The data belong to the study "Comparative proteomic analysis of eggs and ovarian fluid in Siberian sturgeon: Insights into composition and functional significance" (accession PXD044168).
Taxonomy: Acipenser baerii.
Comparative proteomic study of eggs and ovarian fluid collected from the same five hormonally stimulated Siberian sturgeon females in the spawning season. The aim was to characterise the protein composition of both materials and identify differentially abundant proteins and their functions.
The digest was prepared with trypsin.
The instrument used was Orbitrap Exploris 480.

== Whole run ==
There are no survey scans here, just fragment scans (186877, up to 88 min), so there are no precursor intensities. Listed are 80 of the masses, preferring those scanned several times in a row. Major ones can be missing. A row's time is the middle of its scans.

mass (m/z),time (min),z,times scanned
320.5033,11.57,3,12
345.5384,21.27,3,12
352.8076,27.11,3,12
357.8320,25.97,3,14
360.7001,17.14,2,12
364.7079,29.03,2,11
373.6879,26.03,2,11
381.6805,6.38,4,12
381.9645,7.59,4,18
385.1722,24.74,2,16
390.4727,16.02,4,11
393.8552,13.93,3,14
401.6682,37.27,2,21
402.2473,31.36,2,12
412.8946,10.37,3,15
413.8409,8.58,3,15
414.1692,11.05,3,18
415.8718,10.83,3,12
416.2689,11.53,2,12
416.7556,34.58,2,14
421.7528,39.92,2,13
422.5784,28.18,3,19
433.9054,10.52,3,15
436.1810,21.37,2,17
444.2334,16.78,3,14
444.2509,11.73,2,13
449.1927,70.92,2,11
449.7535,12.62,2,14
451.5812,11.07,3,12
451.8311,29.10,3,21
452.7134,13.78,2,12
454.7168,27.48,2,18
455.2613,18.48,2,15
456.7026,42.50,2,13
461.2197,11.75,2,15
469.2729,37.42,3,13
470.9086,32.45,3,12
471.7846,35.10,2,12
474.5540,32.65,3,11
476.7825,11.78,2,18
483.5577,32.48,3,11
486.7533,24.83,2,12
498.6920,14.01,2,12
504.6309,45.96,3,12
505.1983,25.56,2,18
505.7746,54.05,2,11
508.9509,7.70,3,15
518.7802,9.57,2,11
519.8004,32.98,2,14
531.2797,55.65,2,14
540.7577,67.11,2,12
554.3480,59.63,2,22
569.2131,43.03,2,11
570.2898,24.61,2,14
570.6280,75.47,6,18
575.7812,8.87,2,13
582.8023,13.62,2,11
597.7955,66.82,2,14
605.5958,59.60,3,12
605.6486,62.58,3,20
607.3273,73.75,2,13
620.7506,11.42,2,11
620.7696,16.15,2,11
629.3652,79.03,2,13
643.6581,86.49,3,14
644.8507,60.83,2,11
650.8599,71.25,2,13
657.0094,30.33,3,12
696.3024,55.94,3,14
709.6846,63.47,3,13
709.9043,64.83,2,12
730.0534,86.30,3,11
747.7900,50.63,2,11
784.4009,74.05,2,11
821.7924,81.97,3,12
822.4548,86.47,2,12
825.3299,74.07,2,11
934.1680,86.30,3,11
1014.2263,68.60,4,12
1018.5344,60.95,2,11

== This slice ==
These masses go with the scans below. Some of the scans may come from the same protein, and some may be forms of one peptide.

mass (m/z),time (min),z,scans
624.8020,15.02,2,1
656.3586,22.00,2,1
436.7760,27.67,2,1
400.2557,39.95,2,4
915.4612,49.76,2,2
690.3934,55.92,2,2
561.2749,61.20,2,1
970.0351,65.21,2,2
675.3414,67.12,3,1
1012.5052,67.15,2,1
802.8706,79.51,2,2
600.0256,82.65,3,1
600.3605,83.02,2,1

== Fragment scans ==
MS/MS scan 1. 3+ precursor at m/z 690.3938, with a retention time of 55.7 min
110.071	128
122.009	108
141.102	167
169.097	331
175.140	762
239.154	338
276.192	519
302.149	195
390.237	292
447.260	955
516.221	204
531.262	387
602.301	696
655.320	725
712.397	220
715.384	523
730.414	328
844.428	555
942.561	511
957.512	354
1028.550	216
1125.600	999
Top candidate: KISSVQSIVPALEIANQNR selected as M+2 (prob. 0.90)
Protein: 60 kDa heat shock protein, mitochondrial (HSPD1, A0AAD8G5J4, Acipenser oxyrinchus)
Annotated peaks:
1125.600  y10
602.301  y5
844.428  y7
715.384  y6
942.561  b9
531.262  y4
957.512  y8
169.097  internal-PA
730.414  b7
712.397  b7-H2O
1028.550  y9
141.102  internal-PA-CO

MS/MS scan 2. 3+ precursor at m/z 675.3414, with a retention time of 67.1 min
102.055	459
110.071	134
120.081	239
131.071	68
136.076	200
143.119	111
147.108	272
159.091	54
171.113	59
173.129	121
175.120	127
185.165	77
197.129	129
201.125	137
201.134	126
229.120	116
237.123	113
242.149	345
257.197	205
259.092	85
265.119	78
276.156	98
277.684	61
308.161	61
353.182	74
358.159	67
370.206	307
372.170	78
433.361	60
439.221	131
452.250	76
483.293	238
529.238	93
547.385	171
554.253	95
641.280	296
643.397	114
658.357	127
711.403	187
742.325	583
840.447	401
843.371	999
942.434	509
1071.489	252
Top candidate: IQQIVEELEVTTSDYEK (prob. 0.99)
Protein: 60 kDa heat shock protein, mitochondrial (HSPD1, A0AAD8G5J4, Acipenser oxyrinchus)
Annotated peaks:
843.371  y7
742.325  y6
942.434  y8
102.055  immonium E
840.447  b7
242.149  b2
370.206  b3
641.280  y5
1071.489  y9
483.293  b4
136.076  immonium Y
711.403  b6
201.125  internal-VT
439.221  y3
173.129  internal-VT-CO
229.120  internal-VE
276.156  y2
554.253  y4
259.092  internal-EE
353.182  b3-NH3
358.159  internal-VEE

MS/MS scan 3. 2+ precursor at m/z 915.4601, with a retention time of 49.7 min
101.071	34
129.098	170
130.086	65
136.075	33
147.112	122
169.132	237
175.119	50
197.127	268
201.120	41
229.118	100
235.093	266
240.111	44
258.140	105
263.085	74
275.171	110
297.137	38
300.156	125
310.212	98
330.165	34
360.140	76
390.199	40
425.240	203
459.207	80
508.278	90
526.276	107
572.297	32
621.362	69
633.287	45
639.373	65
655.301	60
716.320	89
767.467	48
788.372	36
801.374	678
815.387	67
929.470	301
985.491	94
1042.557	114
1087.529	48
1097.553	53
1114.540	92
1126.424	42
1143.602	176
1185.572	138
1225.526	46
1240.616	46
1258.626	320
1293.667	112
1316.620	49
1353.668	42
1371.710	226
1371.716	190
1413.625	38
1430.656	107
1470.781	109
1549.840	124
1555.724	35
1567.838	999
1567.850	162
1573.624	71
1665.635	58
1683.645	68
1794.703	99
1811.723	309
Top candidate: C(+45.99)IPVLDTIKPANEDQK (prob. 0.99)
Protein: 60 kDa heat shock protein, mitochondrial (HSPD1, A0AAD8G5J4, Acipenser oxyrinchus)
Annotated peaks:
1567.838  y14
801.374  y7
1258.626  y11
929.470  y8
197.127  internal-PV
235.093  a2
169.132  internal-PV-CO
1371.710  y12
425.240  internal-PVLD
1143.602  y10
1549.840  y14-H2O
147.112  y1
1042.557  y9
1293.667  b12-H2O
275.171  y2
1470.781  y13
258.140  y2-NH3
229.118  internal-LD
310.212  internal-IPV
459.207  b4
360.140  b3
263.085  b2
639.373  internal-PVLDTI
130.086  y1-NH3
1240.616  y11-H2O
633.287  y5
390.199  y3
788.372  b7
1555.724  b14
101.071  immonium Q
330.165  internal-LDT
572.297  b5

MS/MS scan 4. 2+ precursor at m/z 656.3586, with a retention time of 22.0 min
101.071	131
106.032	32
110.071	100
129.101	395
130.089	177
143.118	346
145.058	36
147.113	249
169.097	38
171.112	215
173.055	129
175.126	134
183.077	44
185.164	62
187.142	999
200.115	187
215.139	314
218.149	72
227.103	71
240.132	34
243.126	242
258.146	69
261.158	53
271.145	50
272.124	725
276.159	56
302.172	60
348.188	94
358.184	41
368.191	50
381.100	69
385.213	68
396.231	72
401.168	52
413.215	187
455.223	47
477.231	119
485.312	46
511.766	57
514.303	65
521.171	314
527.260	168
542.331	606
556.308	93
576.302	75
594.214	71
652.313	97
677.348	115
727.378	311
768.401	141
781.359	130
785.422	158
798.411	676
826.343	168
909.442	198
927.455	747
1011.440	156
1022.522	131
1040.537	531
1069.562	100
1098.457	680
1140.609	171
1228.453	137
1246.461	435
Top candidate: AVAGNIQDPGLQK selected as M+1 (prob. 0.99)
Protein: Vinculin (EOD39_0701, A0A444UNX9, Acipenser ruthenus)
Annotated peaks:
542.331  y5
129.101  y1-H2O
143.118  a2
147.113  y1
171.112  b2
413.215  b5
130.089  y1-NH3
1140.609  y11
785.422  y7
768.401  y7-NH3
101.071  immonium Q
1069.562  y10
258.146  y2-NH3

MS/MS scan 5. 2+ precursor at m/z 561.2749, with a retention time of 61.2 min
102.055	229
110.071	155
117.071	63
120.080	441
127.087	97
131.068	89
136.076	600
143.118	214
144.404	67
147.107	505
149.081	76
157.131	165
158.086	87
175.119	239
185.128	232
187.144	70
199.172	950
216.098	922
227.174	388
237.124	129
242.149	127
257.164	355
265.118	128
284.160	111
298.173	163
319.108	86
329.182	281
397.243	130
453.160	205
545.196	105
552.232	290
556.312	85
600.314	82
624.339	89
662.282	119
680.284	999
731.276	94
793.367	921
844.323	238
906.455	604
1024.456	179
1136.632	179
Top candidate: TNLLQVC(+45.99)ER (prob. 0.99)
Protein: Vinculin (EOD39_0701, A0A444UNX9, Acipenser ruthenus)
Annotated peaks:
680.284  y5
216.098  b2
793.367  y6
906.455  y7
227.174  internal-LL
552.232  y4
329.182  b3
175.119  y1
102.055  immonium E
453.160  y3
242.149  internal-LQ
662.282  y5-H2O

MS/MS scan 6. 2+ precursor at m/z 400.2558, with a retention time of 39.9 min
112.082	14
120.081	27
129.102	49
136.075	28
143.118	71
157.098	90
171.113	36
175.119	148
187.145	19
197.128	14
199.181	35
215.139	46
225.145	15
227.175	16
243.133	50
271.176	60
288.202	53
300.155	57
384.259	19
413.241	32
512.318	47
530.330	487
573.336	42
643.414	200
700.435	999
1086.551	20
Top candidate: VGIEIIR (prob. 0.90)
Protein: 60 kDa heat shock protein, mitochondrial (HSPD1, A0AAD8G5J4, Acipenser oxyrinchus)
Annotated peaks:
700.435  y6
530.330  y4
643.414  y5
175.119  y1
157.098  b2
143.118  internal-GI-CO
271.176  y2-NH3
300.155  internal-GIE
288.202  y2
243.133  internal-IE
129.102  a2
512.318  y4-H2O
215.139  internal-IE-CO
171.113  internal-GI
199.181  internal-II-CO
413.241  internal-GIEI
384.259  y3-NH3
227.175  internal-II

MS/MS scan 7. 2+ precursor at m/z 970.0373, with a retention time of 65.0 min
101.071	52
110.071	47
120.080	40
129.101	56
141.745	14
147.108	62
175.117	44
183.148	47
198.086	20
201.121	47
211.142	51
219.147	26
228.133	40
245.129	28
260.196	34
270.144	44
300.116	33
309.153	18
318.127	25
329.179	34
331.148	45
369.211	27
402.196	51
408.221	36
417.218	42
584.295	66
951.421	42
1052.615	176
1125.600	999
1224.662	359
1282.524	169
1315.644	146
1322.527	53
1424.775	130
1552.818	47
Top candidate: ISSVQSIVPALEIANQNR (prob. 0.90)
Protein: 60 kDa heat shock protein, mitochondrial (HSPD1, A0AAD8G5J4, Acipenser oxyrinchus)
Annotated peaks:
1125.600  y10
1224.662  b12
1424.775  y13
584.295  b6-H2O
101.071  immonium Q
402.196  internal-SSVQ
1552.818  y14
201.121  b2
175.117  y1
270.144  b3-H2O
417.218  y3
228.133  internal-VQ
329.179  internal-QSI
369.211  b4-H2O

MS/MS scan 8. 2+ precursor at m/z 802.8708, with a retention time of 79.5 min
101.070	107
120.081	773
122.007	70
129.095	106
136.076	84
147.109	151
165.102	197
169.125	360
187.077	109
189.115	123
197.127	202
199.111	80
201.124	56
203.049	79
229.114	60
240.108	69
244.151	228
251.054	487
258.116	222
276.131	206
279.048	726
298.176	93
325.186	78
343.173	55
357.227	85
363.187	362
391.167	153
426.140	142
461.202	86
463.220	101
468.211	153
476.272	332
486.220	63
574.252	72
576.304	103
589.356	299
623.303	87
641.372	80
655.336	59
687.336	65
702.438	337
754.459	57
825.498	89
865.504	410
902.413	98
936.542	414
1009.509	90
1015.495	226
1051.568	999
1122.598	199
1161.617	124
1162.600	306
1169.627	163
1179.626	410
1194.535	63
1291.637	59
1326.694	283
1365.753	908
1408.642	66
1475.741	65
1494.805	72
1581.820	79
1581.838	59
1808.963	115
Top candidate: C(+45.99)EFQDAYLLLSEK (prob. 0.99)
Protein: 60 kDa heat shock protein, mitochondrial (HSPD1, A0AAD8G5J4, Acipenser oxyrinchus)
Annotated peaks:
1051.568  y9
120.081  immonium F
279.048  b2
251.054  a2
936.542  y8
1179.626  y10
865.504  y7
363.187  y3
702.438  y6
476.272  y4
1162.600  y10-NH3
589.356  y5
1326.694  y11
1161.617  y10-H2O
101.070  immonium Q
463.220  internal-DAYL
136.076  immonium Y
122.007  a1
655.336  y11-NH3++
201.124  internal-LS

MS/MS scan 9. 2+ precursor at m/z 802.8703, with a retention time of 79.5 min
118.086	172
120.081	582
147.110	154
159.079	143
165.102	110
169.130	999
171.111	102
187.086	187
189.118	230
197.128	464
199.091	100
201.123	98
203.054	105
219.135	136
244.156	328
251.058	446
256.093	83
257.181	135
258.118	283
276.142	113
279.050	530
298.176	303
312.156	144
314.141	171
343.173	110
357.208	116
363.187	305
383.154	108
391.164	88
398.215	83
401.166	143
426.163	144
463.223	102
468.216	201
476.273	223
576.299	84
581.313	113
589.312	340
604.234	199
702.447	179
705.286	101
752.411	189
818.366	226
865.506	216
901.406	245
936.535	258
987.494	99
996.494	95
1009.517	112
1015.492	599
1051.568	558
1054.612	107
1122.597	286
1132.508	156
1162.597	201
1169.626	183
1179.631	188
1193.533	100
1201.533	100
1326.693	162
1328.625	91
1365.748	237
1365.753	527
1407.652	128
The same precursor as scan 8 and at about the same time. The peaks in common include scan 8's y3, y4, y6, y7, y8, y9, y10 and y11.
Top candidate: C(+45.99)EFQDAYLLLSEK (prob. 0.99)
Protein: 60 kDa heat shock protein, mitochondrial (HSPD1, A0AAD8G5J4, Acipenser oxyrinchus)
Annotated peaks:
120.081  immonium F
1051.568  y9
279.050  b2
363.187  y3
936.535  y8
476.273  y4
865.506  y7
1162.597  y10-NH3
1179.631  y10
702.447  y6
1326.693  y11
147.110  y1
581.313  y10-H2O++
463.223  internal-DAYL
391.164  internal-FQD

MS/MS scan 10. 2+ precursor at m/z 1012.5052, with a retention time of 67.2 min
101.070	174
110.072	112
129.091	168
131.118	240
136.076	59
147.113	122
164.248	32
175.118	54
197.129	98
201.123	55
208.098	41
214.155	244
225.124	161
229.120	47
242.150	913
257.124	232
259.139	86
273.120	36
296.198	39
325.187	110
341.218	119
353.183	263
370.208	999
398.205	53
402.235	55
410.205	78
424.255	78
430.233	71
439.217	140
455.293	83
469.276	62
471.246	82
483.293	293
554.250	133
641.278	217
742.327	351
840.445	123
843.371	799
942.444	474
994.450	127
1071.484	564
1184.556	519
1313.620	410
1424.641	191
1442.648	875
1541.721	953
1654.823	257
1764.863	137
The same neutral mass as scan 2, at another charge and at about the same time. Shared peaks include that scan's b7, y3, y4, y5, y6, y7, y8 and y9.
Top candidate: IQQIVEELEVTTSDYEK (prob. 0.99)
Protein: 60 kDa heat shock protein, mitochondrial (HSPD1, A0AAD8G5J4, Acipenser oxyrinchus)
Annotated peaks:
370.208  b3
1541.721  y13
242.150  b2
1442.648  y12
843.371  y7
1071.484  y9
1184.556  y10
942.444  y8
1313.620  y11
742.327  y6
483.293  b4
353.183  b3-NH3
1654.823  y14
214.155  a2
257.124  internal-QQ
641.278  y5
1424.641  y12-H2O
101.070  immonium Q
225.124  b2-NH3
439.217  y3
1764.863  y15-H2O
554.250  y4
840.445  b7
147.113  y1
341.218  internal-QIV
471.246  internal-IVEE
469.276  internal-QQIV
136.076  immonium Y
201.123  internal-VT
229.120  internal-VE

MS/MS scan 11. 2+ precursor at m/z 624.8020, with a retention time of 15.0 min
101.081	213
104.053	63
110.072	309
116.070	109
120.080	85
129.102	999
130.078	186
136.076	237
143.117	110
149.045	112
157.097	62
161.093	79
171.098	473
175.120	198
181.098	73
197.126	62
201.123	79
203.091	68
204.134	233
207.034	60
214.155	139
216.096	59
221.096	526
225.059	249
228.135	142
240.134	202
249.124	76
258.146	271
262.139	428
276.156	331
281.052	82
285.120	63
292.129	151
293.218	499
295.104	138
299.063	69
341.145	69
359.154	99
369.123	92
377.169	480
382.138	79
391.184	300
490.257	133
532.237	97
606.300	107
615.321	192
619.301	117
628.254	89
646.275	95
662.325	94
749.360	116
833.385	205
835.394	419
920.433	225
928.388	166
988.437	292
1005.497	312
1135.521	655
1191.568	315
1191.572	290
Top candidate: IGGTSDVEVN(+0.98)EK (prob. 0.99)
Protein: 60 kDa heat shock protein, mitochondrial (HSPD1, A0AAD8G5J4, Acipenser oxyrinchus)
Annotated peaks:
129.102  y1-H2O
1135.521  y11
276.156  y2
391.184  y3
258.146  y2-H2O
920.433  y8
833.385  y7
228.135  b3
490.257  y4
619.301  y5
143.117  a2

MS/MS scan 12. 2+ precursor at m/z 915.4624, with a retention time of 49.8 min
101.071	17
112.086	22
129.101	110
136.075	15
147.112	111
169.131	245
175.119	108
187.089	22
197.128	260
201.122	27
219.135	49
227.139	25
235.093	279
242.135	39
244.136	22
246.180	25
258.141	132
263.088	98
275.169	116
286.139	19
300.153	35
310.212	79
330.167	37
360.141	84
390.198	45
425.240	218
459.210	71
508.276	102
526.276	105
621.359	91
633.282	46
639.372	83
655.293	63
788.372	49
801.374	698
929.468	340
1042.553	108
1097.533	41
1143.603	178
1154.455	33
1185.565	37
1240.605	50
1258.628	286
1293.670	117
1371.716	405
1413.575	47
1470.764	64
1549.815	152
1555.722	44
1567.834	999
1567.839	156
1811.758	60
Same precursor as scan 3 and at about the same time. Recurring here: scan 3's y7, y8, y9, y10, y11, y12, y13 and y14.
Top candidate: C(+45.99)IPVLDTIKPANEDQK (prob. 0.99)
Protein: 60 kDa heat shock protein, mitochondrial (HSPD1, A0AAD8G5J4, Acipenser oxyrinchus)
Annotated peaks:
1567.834  y14
801.374  y7
1371.716  y12
929.468  y8
1258.628  y11
235.093  a2
197.128  internal-PV
425.240  internal-PVLD
1143.603  y10
1549.815  y14-H2O
258.141  y2-NH3
1293.670  b12-H2O
275.169  y2
147.112  y1
129.101  y1-H2O
1042.553  y9
263.088  b2
360.141  b3
639.372  internal-PVLDTI
310.212  internal-IPV
459.210  b4
1470.764  y13
1240.605  y11-H2O
788.372  b7
633.282  y5
390.198  y3
330.167  internal-LDT
101.071  immonium Q

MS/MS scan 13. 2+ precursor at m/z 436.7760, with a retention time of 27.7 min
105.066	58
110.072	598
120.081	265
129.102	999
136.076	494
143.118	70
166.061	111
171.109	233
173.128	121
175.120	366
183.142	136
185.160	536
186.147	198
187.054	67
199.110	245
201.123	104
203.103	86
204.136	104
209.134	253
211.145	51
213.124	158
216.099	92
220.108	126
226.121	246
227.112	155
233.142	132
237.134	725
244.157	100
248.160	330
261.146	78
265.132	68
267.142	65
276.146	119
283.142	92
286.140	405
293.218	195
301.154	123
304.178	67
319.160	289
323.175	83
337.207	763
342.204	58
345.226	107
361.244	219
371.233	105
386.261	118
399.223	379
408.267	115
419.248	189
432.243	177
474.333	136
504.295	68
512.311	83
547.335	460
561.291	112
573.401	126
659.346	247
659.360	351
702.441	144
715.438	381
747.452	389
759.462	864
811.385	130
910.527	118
Top candidate: IGEVIITK (prob. 0.99)
Protein: a variant or close relative of 60 kDa heat shock protein, mitochondrial (HSPD1, A0AAD8G5J4, Acipenser oxyrinchus)
Annotated peaks:
129.102  y1-H2O
759.462  y7
399.223  b4
248.160  y2
361.244  y3
702.441  y6
474.333  y4
573.401  y5
371.233  y7-H2O++
512.311  b5
143.118  a2

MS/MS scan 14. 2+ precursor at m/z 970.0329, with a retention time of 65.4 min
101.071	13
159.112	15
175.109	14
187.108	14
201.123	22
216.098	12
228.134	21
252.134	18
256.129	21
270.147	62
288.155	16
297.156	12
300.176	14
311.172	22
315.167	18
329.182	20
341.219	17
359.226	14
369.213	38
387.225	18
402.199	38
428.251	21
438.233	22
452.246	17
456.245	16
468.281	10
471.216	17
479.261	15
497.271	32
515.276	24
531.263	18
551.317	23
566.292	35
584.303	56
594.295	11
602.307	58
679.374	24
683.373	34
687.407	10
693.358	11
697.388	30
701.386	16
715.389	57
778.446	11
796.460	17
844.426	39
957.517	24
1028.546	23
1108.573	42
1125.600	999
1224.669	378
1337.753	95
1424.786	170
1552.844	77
The same precursor as scan 7 and at about the same time. Shared peaks include that scan's b2, y10, y13 and y14.
Top candidate: ISSVQSIVPALEIANQNR (prob. 0.99)
Protein: 60 kDa heat shock protein, mitochondrial (HSPD1, A0AAD8G5J4, Acipenser oxyrinchus)
Annotated peaks:
1125.600  y10
1424.786  y13
1337.753  b13
1552.844  y14
270.147  b3-H2O
584.303  b6-H2O
1108.573  y10-NH3
844.426  y7
369.213  b4-H2O
402.199  internal-SSVQ
497.271  b5-H2O
697.388  b7-H2O
515.276  b5
957.517  y8
1028.546  y9
311.172  internal-QSI-H2O
201.123  b2
228.134  internal-VQ
428.251  internal-VQSI
329.182  internal-QSI
315.167  internal-SVQ
387.225  b4
531.263  y4
796.460  b8-H2O
288.155  b3
159.112  internal-SV-CO
187.108  internal-SV
359.226  a4
101.071  immonium Q
297.156  internal-SVQ-H2O
216.098  internal-QS

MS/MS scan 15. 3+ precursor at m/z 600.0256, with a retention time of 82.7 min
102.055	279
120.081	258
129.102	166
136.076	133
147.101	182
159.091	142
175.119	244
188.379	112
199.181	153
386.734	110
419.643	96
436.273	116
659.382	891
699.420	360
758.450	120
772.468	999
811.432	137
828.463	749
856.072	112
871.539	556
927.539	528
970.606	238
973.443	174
Top candidate: KGVMLAVEVVINELKR (prob. 0.90)
Protein: 60 kDa heat shock protein, mitochondrial (HSPD1, A0AAD8G5J4, Acipenser oxyrinchus)
Annotated peaks:
772.468  y6
659.382  y5
828.463  b8
871.539  y7
927.539  b9
699.420  b7
102.055  immonium E
175.119  y1
970.606  y8
811.432  b8-NH3
436.273  y7++
386.734  y6++

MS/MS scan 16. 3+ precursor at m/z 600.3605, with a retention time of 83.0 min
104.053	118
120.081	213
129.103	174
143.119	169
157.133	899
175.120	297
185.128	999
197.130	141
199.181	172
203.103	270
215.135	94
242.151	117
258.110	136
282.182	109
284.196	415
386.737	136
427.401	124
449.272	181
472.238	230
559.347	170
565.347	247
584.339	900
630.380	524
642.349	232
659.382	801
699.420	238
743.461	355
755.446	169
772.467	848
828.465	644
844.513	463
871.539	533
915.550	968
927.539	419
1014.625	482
Top candidate: KGVMLAVEVVINELKR selected as M+1 (prob. 0.90)
Protein: 60 kDa heat shock protein, mitochondrial (HSPD1, A0AAD8G5J4, Acipenser oxyrinchus)
Annotated peaks:
772.467  y6
659.382  y5
828.465  b8
871.539  y7
927.539  b9
284.196  internal-LAV
175.120  y1
699.420  b7
642.349  y5-NH3
755.446  y6-NH3
386.737  y6++
104.053  immonium M

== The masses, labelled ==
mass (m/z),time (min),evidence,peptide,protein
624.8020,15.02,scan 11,IGGTSDVEVN(+0.98)EK,HSPD1
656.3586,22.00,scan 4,AVAGNIQDPGLQK selected as M+1,Vinculin (A0A444UNX9)
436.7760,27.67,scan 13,IGEVIITK,a variant or close relative of HSPD1
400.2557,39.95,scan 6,VGIEIIR,HSPD1
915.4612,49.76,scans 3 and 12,C(+45.99)IPVLDTIKPANEDQK,HSPD1
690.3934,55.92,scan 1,KISSVQSIVPALEIANQNR selected as M+2,HSPD1
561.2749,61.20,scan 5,TNLLQVC(+45.99)ER,Vinculin (A0A444UNX9)
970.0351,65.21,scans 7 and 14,ISSVQSIVPALEIANQNR,HSPD1
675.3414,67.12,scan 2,IQQIVEELEVTTSDYEK,HSPD1
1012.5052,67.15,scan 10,IQQIVEELEVTTSDYEK,HSPD1
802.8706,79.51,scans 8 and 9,C(+45.99)EFQDAYLLLSEK,HSPD1
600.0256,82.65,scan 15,KGVMLAVEVVINELKR,HSPD1
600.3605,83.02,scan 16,KGVMLAVEVVINELKR selected as M+1,HSPD1

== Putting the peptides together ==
- Scans 1, 2, 3, 6, 7, 8, 9, 10, 11, 12, 13, 14, 15 and 16: 9 peptides of 60 kDa heat shock protein, mitochondrial (HSPD1, A0AAD8G5J4, Acipenser oxyrinchus) or of its close relatives.
- Scans 4 and 5: 2 peptides of Vinculin (EOD39_0701, A0A444UNX9, Acipenser ruthenus). These scans cover residues 735-747 and 1049-1057 of its 1136 residues.